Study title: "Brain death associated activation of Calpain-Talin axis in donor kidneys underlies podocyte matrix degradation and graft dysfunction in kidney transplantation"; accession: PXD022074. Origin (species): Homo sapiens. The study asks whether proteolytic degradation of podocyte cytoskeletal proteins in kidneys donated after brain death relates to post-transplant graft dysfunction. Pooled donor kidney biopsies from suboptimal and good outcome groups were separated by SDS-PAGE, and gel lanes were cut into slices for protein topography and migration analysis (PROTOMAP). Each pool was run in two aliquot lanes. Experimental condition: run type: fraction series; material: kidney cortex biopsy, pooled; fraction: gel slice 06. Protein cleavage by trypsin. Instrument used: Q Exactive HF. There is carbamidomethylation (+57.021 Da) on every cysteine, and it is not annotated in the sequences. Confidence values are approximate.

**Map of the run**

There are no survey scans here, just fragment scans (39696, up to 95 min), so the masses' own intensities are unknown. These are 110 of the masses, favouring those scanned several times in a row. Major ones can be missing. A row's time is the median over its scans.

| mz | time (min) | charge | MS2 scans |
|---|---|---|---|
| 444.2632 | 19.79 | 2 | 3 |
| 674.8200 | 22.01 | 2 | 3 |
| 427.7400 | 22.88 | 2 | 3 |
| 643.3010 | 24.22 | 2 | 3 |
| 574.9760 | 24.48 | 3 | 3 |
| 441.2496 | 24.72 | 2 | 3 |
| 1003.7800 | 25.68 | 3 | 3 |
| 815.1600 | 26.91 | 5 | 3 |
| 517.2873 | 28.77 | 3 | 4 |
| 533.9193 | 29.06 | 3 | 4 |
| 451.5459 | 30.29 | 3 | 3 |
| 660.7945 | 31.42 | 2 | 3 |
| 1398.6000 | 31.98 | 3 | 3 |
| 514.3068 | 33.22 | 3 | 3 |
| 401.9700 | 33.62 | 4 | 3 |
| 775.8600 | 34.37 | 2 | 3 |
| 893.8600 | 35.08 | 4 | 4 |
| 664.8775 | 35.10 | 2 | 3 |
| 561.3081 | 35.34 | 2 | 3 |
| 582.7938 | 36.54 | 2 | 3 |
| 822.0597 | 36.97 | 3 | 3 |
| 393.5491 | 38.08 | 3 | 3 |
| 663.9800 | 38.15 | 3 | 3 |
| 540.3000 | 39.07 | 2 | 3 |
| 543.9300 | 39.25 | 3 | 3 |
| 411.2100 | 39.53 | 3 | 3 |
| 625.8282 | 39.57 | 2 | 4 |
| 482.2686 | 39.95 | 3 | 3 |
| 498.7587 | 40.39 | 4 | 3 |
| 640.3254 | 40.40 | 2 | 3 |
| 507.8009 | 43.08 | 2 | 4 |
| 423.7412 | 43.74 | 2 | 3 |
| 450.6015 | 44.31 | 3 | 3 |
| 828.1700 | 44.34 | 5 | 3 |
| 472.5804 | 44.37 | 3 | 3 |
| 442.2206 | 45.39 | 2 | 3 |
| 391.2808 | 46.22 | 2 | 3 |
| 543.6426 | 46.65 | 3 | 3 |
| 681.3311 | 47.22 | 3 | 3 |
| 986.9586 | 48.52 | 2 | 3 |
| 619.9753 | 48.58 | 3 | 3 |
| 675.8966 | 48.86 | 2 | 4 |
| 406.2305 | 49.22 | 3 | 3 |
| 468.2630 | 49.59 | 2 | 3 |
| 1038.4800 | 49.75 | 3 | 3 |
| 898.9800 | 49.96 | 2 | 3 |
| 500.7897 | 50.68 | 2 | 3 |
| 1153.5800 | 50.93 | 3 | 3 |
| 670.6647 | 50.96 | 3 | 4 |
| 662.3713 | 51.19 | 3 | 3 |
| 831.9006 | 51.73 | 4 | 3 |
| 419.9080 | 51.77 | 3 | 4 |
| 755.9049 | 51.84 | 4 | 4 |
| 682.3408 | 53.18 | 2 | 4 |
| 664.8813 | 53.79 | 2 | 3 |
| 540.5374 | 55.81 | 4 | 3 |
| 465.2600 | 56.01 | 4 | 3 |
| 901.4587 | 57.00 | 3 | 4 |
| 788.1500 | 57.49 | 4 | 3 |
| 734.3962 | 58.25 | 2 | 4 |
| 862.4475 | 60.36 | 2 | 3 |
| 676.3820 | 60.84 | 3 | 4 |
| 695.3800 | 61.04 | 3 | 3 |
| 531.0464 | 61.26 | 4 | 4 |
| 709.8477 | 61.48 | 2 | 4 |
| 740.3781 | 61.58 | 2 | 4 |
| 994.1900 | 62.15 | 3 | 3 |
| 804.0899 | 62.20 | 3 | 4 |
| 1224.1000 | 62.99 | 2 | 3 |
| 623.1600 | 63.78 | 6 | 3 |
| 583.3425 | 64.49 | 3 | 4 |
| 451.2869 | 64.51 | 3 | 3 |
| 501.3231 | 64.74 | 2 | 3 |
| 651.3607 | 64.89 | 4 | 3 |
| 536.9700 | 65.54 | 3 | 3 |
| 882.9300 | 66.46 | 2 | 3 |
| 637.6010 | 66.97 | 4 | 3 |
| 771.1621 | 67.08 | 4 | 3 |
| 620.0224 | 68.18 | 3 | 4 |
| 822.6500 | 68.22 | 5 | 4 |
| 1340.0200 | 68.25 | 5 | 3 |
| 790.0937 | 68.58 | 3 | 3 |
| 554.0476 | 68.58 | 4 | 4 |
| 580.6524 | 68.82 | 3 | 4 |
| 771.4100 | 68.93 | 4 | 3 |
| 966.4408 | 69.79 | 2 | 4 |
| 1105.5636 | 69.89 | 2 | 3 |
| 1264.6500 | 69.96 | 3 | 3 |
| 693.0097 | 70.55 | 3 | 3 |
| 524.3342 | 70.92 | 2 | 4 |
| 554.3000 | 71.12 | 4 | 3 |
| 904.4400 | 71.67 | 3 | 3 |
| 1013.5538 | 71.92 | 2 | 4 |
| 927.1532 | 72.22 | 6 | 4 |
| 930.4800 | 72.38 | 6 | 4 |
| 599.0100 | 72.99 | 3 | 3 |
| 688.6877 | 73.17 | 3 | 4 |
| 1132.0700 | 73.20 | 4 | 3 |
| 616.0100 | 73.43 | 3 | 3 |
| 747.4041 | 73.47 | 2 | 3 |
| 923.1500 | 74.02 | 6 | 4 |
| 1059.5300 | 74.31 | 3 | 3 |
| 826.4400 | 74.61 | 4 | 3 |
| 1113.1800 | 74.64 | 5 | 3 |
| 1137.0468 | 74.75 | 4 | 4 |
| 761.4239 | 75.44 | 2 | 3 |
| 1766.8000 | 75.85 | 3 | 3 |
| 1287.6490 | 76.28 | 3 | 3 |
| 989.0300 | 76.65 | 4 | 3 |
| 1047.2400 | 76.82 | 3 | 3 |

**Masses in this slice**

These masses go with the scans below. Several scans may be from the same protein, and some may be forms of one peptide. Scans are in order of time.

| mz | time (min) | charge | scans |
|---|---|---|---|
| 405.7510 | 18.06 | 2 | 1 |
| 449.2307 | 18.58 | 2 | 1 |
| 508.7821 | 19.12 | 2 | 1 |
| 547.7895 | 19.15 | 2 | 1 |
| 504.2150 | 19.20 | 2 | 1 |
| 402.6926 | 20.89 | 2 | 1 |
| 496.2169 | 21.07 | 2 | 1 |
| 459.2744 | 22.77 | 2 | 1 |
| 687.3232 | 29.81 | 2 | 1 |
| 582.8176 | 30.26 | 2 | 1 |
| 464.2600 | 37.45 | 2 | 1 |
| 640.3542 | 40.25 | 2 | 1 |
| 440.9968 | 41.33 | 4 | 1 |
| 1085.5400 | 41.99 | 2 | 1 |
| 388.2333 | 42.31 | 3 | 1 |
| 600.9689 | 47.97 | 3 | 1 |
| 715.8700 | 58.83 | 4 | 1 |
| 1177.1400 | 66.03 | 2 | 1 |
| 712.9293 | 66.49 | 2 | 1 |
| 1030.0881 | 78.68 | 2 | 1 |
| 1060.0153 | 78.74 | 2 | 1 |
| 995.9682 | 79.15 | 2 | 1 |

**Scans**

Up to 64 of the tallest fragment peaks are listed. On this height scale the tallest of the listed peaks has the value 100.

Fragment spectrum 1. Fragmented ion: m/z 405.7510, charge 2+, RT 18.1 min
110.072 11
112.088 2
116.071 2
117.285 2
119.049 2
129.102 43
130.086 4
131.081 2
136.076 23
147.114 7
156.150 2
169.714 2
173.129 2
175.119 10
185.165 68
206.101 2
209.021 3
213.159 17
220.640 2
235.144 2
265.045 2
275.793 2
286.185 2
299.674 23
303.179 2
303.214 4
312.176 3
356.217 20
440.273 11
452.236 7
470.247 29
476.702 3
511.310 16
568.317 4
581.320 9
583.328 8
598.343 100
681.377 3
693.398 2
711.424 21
Potential peptides: {"VLSAHRK": "99%"}
Assigned peaks: y1 (147.114); y2 (303.214); y3 (440.273); y4 (511.310); y5 (598.343); y5^2 (299.674); y6 (711.424); y6^2 (356.217); b2 (213.159); y1-H2O (129.102); y1-NH3 (130.086); y2-NH3 (286.185); y5-NH3 (581.320); a2 (185.165); int(SAHR) (452.236); imm. H (110.072); imm. R-NH3 (112.088)

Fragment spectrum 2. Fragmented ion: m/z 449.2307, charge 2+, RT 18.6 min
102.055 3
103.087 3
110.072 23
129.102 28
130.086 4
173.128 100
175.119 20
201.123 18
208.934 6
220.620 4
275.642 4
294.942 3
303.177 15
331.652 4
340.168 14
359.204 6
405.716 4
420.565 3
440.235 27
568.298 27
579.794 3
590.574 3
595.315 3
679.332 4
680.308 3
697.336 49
Potential peptides: {"SLEQHQR": "99%"}
Assigned peaks: y1 (175.119); y2 (303.177); y3 (440.235); y4 (568.298); y5 (697.336); y6^2 (405.716); b2 (201.123); y5-H2O (679.332); y5-NH3 (680.308); y5-H2O^2 (340.168); a2 (173.128); imm. E (102.055); imm. H (110.072)

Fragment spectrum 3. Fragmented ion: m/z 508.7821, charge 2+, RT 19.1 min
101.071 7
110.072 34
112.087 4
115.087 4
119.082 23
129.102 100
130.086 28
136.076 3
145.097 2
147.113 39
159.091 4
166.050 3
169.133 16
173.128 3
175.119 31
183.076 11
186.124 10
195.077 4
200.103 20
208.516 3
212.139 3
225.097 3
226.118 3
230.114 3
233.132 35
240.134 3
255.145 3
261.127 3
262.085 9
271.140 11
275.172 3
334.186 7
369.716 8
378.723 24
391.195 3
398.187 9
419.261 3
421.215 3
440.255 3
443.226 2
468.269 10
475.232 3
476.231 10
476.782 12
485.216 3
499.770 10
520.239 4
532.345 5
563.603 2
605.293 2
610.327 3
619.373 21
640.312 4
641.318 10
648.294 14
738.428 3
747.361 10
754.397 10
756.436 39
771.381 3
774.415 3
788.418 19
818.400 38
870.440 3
Potential peptides: {"M(+15.99)IHSLSGKK": "99%"}
Assigned peaks: y1 (147.113); y4 (419.261); y5 (532.345); y6 (619.373); y7 (756.436); y7^2 (378.723); b2 (261.127); b3 (398.187); b4 (485.216); b8 (870.440); y1-H2O (129.102); y1-NH3 (130.086); y7-H2O (738.428); y7-H2O^2 (369.716); b3-CH4SO (334.186); a2 (233.132); prec-CH4SO^2 (476.782); prec-H2O^2 (499.770); imm. H (110.072)
Probably mixed in: AQAVQESER [z=2] - y1 (175.119); b2 (200.103); b3 (271.140); y3 (391.195); y4 (520.239); y5 (648.294); y6 (747.361); y7 (818.400)

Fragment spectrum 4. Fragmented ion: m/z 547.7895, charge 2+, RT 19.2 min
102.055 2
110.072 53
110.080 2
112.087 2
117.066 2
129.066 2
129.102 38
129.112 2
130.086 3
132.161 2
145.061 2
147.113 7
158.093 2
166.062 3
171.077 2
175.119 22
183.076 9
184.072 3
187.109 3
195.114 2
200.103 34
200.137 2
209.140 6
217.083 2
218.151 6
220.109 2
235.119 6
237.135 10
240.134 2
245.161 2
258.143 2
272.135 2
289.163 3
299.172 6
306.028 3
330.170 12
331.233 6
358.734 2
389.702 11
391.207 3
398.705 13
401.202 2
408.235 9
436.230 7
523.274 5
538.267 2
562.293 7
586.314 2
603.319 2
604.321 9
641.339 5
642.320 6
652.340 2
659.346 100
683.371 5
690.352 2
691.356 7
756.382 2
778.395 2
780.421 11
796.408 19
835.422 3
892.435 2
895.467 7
Potential peptides: {"AQVHPSSVNR": "99%"}
Assigned peaks: y1 (175.119); y2 (289.163); y5 (562.293); y6 (659.346); y7 (796.408); y7^2 (398.705); y8 (895.467); b2 (200.103); b3 (299.172); b4 (436.230); y1-NH3 (158.093); y2-NH3 (272.135); y6-H2O (641.339); y6-NH3 (642.320); y7-H2O (778.395); y7-H2O^2 (389.702); b2-NH3 (183.076); b5-H2O^2 (258.143); a4 (408.235); int(SV) (187.109); int(VH-CO) (209.140); int(HP) (235.119); int(VH) (237.135); imm. H (110.072); imm. R-NH3 (112.087); imm. R (129.112)

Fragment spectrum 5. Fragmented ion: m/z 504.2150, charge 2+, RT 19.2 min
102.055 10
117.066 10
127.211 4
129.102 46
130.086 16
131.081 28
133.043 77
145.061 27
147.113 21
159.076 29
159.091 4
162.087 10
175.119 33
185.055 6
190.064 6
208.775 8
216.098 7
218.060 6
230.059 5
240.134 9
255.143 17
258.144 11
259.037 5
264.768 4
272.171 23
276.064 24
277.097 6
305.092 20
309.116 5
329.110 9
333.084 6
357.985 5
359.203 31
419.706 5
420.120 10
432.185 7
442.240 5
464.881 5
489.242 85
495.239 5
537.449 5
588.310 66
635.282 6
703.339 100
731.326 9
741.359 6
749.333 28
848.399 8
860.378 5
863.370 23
Potential peptides: no peptide assigned

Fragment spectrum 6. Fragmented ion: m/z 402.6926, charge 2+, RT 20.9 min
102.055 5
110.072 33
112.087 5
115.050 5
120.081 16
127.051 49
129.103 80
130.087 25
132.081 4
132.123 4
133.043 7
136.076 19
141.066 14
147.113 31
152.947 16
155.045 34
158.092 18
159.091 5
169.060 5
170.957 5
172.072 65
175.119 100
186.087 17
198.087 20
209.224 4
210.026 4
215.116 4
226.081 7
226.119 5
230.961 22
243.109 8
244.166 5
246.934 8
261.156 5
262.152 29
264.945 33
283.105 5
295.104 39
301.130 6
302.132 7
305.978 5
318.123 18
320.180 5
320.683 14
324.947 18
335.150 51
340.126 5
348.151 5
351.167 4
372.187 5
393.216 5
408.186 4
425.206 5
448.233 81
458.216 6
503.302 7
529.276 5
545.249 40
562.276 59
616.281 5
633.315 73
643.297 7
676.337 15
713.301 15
Potential peptides: {"GNANLCR": "99%"}
Assigned peaks: y1 (175.119); y2 (335.150); y3 (448.233); y4 (562.276); y5 (633.315); b2 (172.072); b3 (243.109); y1-NH3 (158.092); y2-NH3 (318.123); y4-NH3 (545.249); b2-NH3 (155.045); b3-NH3 (226.081); b4-NH3 (340.126); a3 (215.116); int(NA) (186.087); imm. R-NH3 (112.087); imm. C(cam) (133.043)

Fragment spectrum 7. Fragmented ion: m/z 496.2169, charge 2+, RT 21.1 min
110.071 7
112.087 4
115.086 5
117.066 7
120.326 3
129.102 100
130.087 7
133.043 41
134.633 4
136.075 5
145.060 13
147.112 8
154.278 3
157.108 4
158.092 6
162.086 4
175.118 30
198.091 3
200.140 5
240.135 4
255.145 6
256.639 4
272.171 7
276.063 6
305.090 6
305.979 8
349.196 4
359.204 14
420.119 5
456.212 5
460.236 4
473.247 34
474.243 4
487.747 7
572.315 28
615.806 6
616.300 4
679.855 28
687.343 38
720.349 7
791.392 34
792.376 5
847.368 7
Potential peptides: {"SGCDVNSPR": "99%"}
Assigned peaks: y1 (175.118); y2 (272.171); y3 (359.204); y4 (473.247); y5 (572.315); y6 (687.343); y7 (847.368); b2 (145.060); b3 (305.090); b4 (420.119); y1-H2O (157.108); y1-NH3 (158.092); y2-NH3 (255.145); a2 (117.066); imm. R-NH3 (112.087); imm. C(cam) (133.043)

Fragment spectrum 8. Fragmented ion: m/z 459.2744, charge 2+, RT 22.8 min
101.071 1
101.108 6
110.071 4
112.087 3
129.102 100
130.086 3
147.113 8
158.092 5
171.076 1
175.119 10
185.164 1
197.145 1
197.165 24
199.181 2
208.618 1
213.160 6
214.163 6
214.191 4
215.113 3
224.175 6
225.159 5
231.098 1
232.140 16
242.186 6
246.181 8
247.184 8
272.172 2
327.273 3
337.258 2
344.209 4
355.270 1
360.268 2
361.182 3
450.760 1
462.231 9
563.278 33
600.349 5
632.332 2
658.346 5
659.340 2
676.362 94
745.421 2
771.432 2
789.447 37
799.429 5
Potential peptides: {"KILTTEGR": "99%"}
Assigned peaks: y1 (175.119); y2 (232.140); y3 (361.182); y4 (462.231); y5 (563.278); y6 (676.362); y7 (789.447); b2 (242.186); b3 (355.270); y1-NH3 (158.092); y2-NH3 (215.113); y6-H2O (658.346); y6-NH3 (659.340); y7-H2O (771.432); b2-H2O (224.175); b2-NH3 (225.159); b3-H2O (337.258); a1 (101.108); a2 (214.191); a3 (327.273); prec-NH3^2 (450.760); int(TE) (231.098); imm. R-NH3 (112.087)

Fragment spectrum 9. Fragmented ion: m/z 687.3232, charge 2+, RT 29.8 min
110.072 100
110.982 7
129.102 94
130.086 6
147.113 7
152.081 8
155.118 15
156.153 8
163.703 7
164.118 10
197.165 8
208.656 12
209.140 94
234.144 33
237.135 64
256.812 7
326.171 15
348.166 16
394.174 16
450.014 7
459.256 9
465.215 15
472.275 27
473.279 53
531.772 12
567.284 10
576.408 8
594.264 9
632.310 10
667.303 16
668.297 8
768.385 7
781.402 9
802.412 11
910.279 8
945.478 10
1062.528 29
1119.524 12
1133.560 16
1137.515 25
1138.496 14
Potential peptides: {"HVESDVLEACSK": "99%"}
Assigned peaks: y1 (147.113); y2 (234.144); y3 (394.174); y4 (465.215); y5 (594.264); y10 (1137.515); b2 (237.135); b6 (667.303); y1-H2O (129.102); y1-NH3 (130.086); b3-H2O (348.166); a2 (209.140); imm. H (110.072)

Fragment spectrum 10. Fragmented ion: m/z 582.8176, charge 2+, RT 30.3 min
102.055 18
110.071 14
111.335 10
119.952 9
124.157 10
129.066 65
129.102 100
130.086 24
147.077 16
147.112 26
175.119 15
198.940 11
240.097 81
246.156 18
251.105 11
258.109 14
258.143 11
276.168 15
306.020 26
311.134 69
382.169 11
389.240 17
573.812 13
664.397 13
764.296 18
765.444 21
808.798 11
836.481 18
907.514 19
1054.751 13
Potential peptides: {"EQAATFKLEK": "99%"}
Assigned peaks: y1 (147.112); y3 (389.240); y5 (664.397); y6 (765.444); y7 (836.481); y8 (907.514); b2 (258.109); y1-H2O (129.102); y1-NH3 (130.086); y2-H2O (258.143); b2-H2O (240.097); b3-H2O (311.134); b4-H2O (382.169); a1 (102.055); prec-H2O^2 (573.812); int(FK) (276.168)

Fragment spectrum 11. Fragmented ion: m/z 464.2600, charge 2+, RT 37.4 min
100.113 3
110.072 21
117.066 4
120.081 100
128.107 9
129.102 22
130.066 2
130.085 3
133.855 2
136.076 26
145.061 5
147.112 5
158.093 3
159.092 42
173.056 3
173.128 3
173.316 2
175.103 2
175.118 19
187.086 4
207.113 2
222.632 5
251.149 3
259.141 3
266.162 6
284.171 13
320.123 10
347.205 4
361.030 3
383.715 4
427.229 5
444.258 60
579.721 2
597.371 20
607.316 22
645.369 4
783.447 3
Potential peptides: {"SGWSLLHK": "65%"}
Assigned peaks: y1 (147.112); y2 (284.171); y5 (597.371); y6 (783.447); b2 (145.061); y1-H2O (129.102); y1-NH3 (130.085); y2-H2O (266.162); y6-NH3^2 (383.715); a2 (117.066); imm. H (110.072); imm. W (159.092)

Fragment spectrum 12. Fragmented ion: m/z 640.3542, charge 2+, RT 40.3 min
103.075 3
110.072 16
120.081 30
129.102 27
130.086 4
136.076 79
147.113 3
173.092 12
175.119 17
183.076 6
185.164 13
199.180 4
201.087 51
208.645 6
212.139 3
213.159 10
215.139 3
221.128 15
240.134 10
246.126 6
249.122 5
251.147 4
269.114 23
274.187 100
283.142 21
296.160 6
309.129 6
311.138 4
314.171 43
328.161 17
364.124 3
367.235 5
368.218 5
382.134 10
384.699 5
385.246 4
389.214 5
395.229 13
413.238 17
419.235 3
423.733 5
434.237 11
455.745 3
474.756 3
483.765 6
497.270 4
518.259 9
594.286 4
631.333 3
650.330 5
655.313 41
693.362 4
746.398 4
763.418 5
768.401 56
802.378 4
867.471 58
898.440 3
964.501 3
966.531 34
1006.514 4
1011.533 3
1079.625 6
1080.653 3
Potential peptides: {"EALVVLHEDVR": "99%"}
Assigned peaks: y1 (175.119); y2 (274.187); y3 (389.214); y4 (518.259); y5 (655.313); y5^2 (328.161); y6 (768.401); y6^2 (384.699); y7 (867.471); y7^2 (434.237); y8 (966.531); y8^2 (483.765); y9 (1079.625); b2 (201.087); b3 (314.171); b4 (413.238); b9 (1006.514); b2-H2O (183.076); b3-H2O (296.160); b4-H2O (395.229); a2 (173.092); a4 (385.246); int(LV-CO) (185.164); int(LV) (213.159); int(LH) (251.147); int(HED-H2O) (364.124); int(HED) (382.134); imm. H (110.072)

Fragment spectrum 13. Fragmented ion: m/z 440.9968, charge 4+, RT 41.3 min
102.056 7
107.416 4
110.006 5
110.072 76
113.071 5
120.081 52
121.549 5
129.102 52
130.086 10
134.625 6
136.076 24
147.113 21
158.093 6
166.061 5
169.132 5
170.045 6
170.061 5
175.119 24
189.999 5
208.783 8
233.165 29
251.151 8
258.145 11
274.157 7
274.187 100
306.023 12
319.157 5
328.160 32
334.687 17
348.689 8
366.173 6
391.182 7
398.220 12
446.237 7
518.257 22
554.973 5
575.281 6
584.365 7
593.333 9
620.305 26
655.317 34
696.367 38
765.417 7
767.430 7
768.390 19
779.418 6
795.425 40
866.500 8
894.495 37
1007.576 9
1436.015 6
Against scan 12, this peptide measures about 481.26 Da heavier. The peaks in common include scan 12's y1, y2, y4, y5, y5^2 and y6. Shifted by that mass: scan 12's b3 to 795.425 (b7 here), b4 to 894.495 (b8 here).
Potential peptides: {"VPEREALVVLHEDVR": "99%"}
Assigned peaks: y1 (175.119); y2 (274.187); y4 (518.257); y5 (655.317); y5^2 (328.160); y6 (768.390); b7 (795.425); b7^2 (398.220); b8 (894.495); y1-NH3 (158.093); y5-H2O^2 (319.157); a2 (169.132); int(LH) (251.151); int(PEREAL) (696.367); imm. E (102.056); imm. H (110.072)

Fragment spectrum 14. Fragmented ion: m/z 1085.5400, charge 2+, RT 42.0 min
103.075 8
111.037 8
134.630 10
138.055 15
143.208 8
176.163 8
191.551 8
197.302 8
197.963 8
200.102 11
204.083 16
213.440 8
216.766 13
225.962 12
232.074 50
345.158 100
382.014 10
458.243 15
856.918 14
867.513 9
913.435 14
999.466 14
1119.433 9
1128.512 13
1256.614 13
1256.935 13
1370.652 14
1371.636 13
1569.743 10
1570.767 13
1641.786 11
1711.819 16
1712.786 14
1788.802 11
Potential peptides: {"CALLAAQANKESSSESFISR with an M+1 precursor": "85%"}
Assigned peaks: y9 (999.466); y10 (1128.512); y11 (1256.614); y12 (1370.652); y14 (1569.743); y16 (1711.819); b2 (232.074); b3 (345.158); b4 (458.243); a2 (204.083); int(AQ) (200.102)

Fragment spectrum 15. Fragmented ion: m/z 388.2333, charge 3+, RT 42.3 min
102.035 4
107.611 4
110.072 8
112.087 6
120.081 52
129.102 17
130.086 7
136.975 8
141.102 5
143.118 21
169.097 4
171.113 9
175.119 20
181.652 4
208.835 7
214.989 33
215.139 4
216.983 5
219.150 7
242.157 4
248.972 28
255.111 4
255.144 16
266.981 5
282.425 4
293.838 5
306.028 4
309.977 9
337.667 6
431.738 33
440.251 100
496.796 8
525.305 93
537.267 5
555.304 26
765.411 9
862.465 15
Potential peptides: {"LGLPARPWPR": "99%"}
Assigned peaks: y1 (175.119); y4 (555.304); y7^2 (440.251); y7^3 (293.838); y8^2 (496.796); y9^2 (525.305); b2 (171.113); y2-NH3 (255.144); y6-NH3 (765.411); y7-NH3 (862.465); y7-NH3^2 (431.738); a2 (143.118); int(PA-CO) (141.102); int(PA) (169.097); imm. R-NH3 (112.087)

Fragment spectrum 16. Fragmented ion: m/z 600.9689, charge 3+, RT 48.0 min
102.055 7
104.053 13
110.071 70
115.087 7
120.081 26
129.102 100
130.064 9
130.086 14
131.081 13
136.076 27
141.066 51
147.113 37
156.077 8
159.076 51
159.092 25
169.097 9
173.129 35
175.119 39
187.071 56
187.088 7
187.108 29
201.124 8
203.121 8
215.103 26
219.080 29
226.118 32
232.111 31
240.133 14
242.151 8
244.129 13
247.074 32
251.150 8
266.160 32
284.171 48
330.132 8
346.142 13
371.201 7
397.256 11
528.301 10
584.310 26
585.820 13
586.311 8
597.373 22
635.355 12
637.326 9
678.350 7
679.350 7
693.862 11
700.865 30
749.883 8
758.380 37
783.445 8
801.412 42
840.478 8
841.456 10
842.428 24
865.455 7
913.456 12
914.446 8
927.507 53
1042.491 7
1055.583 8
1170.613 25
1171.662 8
Potential peptides: {"ADVDMVDKSGWSLLHK": "99%"}
Assigned peaks: y1 (147.113); y2 (284.171); y3 (397.256); y5 (597.373); y6 (783.445); y7 (840.478); y8 (927.507); y9 (1055.583); y9^2 (528.301); y10 (1170.613); y10^2 (585.820); y11^2 (635.355); y12^2 (700.865); y13^2 (758.380); b2 (187.071); y1-H2O (129.102); y1-NH3 (130.086); y2-H2O (266.160); y13-NH3^2 (749.883); a2 (159.076); int(SL-CO) (173.129); int(DV-CO) (187.108); int(SL) (201.124); int(DV) (215.103); int(DM-CO) (219.080); int(DK) (244.129); int(DM) (247.074); int(LH) (251.150); int(DVD) (330.132); int(VDM) (346.142); imm. M (104.053); imm. H (110.071); imm. W (159.092)

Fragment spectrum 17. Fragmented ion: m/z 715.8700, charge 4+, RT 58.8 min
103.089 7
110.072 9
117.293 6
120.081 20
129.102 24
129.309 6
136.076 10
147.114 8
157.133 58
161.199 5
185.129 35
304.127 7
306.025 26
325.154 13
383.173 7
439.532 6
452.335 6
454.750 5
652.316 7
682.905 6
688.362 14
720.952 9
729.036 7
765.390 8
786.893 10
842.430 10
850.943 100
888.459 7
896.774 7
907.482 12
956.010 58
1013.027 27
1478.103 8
Potential peptides: {"ALESSFAQNPLPLDEELDRLRSETK with an M+2 precursor": "85%"}
Assigned peaks: y1 (147.114); y11^2 (688.362); y14^2 (850.943); y15^2 (907.482); y16^2 (956.010); y17^2 (1013.027); b2 (185.129); y1-H2O (129.102); y14-NH3^2 (842.430); a2 (157.133); imm. F (120.081)

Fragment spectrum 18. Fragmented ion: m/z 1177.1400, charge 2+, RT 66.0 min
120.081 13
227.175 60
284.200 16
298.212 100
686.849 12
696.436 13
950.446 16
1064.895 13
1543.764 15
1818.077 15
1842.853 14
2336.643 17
Potential peptides: {"LLAIVADLYEQEQYSDLKIK with an M+1 precursor": "60%"}
Assigned peaks: y12 (1543.764); b2 (227.175); b3 (298.212); b7 (696.436)

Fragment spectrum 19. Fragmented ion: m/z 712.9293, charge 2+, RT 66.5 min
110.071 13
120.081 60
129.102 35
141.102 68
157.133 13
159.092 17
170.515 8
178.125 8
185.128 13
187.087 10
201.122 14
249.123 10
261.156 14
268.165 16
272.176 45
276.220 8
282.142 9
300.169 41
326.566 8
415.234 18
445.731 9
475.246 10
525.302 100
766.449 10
Potential peptides: {"ALTFLLLQPPSPK": "80%"}
Assigned peaks: y5 (525.302); y7 (766.449); b2 (185.128); y1-H2O (129.102); b3-H2O (268.165); b4-H2O (415.234); a2 (157.133); int(TF) (249.123); int(PPS) (282.142); imm. F (120.081)

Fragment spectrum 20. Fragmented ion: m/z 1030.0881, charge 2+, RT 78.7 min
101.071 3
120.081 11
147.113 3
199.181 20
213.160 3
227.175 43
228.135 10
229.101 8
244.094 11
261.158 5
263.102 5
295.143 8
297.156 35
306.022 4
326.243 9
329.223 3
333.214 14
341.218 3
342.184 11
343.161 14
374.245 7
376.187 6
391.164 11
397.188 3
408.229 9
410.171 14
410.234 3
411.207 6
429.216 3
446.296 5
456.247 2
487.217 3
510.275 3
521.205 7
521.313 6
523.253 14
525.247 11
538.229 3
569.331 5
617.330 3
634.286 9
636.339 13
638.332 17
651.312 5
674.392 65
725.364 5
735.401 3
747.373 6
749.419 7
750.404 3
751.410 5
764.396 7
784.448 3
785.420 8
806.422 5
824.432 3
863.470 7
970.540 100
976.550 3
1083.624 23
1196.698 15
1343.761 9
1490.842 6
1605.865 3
Potential peptides: {"LLVQDFFLLPAQPMISVK": "99%"}
Assigned peaks: y1 (147.113); y3 (333.214); y4 (446.296); y6 (674.392); y9 (970.540); y10 (1083.624); y11 (1196.698); y13 (1490.842); y14 (1605.865); b2 (227.175); b3 (326.243); b5 (569.331); b7 (863.470); b8 (976.550); y7-NH3 (785.420); a2 (199.181); int(LV) (213.160); int(VQ) (228.135); int(PM) (229.101); int(QD) (244.094); int(FL) (261.158); int(DF) (263.102); int(FF) (295.143); int(PAQ) (297.156); int(LVQ) (341.218); int(PMI) (342.184); int(VQD) (343.161); int(FLL) (374.245); int(QDF) (391.164); int(FFL) (408.229); int(DFF) (410.171); int(PMIS) (429.216); int(LVQD) (456.247); int(FFLL) (521.313); int(DFFL) (523.253); int(PAQPM) (525.247); int(QDFF) (538.229); int(PAQPMI) (638.332); imm. Q (101.071); imm. F (120.081)

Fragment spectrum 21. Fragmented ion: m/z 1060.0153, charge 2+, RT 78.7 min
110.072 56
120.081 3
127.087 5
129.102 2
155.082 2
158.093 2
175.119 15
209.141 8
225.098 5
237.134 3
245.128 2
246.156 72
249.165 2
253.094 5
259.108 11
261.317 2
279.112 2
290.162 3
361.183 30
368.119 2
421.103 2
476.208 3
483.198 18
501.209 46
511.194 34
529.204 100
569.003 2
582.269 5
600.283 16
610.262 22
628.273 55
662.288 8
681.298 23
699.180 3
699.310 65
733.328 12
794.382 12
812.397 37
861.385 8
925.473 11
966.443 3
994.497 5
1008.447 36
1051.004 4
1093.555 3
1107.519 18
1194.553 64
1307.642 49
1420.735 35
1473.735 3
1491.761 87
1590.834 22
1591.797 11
Potential peptides: {"(+42.01)-FSDHVALLSVFQAWDDAR": "90%"}
Assigned peaks: y1 (175.119); y2 (246.156); y3 (361.183); y4 (476.208); y5 (662.288); y6 (733.328); y7 (861.385); y8 (1008.447); y9 (1107.519); y10 (1194.553); y11 (1307.642); y12 (1420.735); y13 (1491.761); y14 (1590.834); b4 (529.204); b5 (628.273); b6 (699.310); b7 (812.397); b8 (925.473); y1-NH3 (158.093); y13-H2O (1473.735); b2-H2O (259.108); b4-H2O (511.194); b5-H2O (610.262); b6-H2O (681.298); b7-H2O (794.382); b9-H2O (994.497); b10-H2O (1093.555); a4 (501.209); prec-H2O^2 (1051.004); int(HV-CO) (209.141); int(DH-CO) (225.098); int(HV) (237.134); int(DH) (253.094); imm. H (110.072); imm. F (120.081)

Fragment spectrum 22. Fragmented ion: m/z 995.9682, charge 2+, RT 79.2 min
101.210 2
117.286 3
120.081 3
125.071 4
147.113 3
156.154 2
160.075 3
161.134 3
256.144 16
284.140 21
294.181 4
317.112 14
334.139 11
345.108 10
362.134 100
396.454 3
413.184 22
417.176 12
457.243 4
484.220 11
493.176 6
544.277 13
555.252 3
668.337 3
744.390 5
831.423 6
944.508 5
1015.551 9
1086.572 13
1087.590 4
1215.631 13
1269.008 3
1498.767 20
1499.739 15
Potential peptides: no peptide assigned

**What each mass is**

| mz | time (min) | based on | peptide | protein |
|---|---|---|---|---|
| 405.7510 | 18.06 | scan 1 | VLSAHRK | PHKA2 |
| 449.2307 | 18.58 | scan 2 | SLEQHQR | MMRN2 |
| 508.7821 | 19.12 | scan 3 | M(+15.99)IHSLSGKK | KMO |
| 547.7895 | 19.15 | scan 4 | AQVHPSSVNR | DHX29 |
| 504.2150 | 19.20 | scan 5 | no label | - |
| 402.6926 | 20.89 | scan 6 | GNANLCR | ANKFY1 |
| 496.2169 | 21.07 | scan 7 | SGCDVNSPR | ANKFY1 |
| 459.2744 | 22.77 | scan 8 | KILTTEGR | DHX9 |
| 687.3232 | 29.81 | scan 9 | HVESDVLEACSK | STAG1 |
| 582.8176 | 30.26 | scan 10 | EQAATFKLEK | DHX29 |
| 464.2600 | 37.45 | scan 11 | SGWSLLHK (uncertain) | ANKFY1, if the peptide is right |
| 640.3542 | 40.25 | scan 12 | EALVVLHEDVR | ACSF2 |
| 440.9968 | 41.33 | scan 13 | VPEREALVVLHEDVR | ACSF2 |
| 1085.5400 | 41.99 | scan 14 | CALLAAQANKESSSESFISR with an M+1 precursor | ANKFY1 |
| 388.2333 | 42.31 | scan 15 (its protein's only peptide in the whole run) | LGLPARPWPR | MTARC2 (rests on one peptide) |
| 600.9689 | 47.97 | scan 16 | ADVDMVDKSGWSLLHK | ANKFY1 |
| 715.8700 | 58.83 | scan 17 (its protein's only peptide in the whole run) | ALESSFAQNPLPLDEELDRLRSETK with an M+2 precursor | ZHX3 (rests on one peptide) |
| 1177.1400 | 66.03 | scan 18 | LLAIVADLYEQEQYSDLKIK with an M+1 precursor (uncertain) | ANKFY1, if the peptide is right |
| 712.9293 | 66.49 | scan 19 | ALTFLLLQPPSPK (uncertain) | WDR7, if the peptide is right |
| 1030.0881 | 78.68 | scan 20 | LLVQDFFLLPAQPMISVK | KMO |
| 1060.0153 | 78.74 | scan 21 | (+42.01)-FSDHVALLSVFQAWDDAR | DHX9 |
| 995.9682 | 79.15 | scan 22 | no label | - |

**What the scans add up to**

- Scans 3 and 20: 2 peptides of Kynurenine 3-monooxygenase (KMO, O15229). These scans cover residues 86-94 and 272-289 of its 486 residues.
- Scans 4 and 10: 2 peptides of ATP-dependent RNA helicase DHX29 (DHX29, Q7Z478). These scans cover residues 276-285 and 1254-1263 of its 1369 residues.
- Scans 6, 7, 14 and 16: 4 peptides of Rabankyrin-5 (ANKFY1, Q9P2R3). These scans cover residues 34-53, 280-295, 747-755 and 1055-1061 of its 1169 residues. Scans 11 and 18 may belong here too.
- Scans 8 and 21: 2 peptides of ATP-dependent RNA helicase A (DHX9, Q08211). These scans cover residues 912-929 and 1011-1018 of its 1270 residues.
- Scans 12 and 13: 2 peptides of Medium-chain acyl-CoA ligase ACSF2, mitochondrial (ACSF2, Q96CM8). These scans cover residues 85-99 of its 615 residues.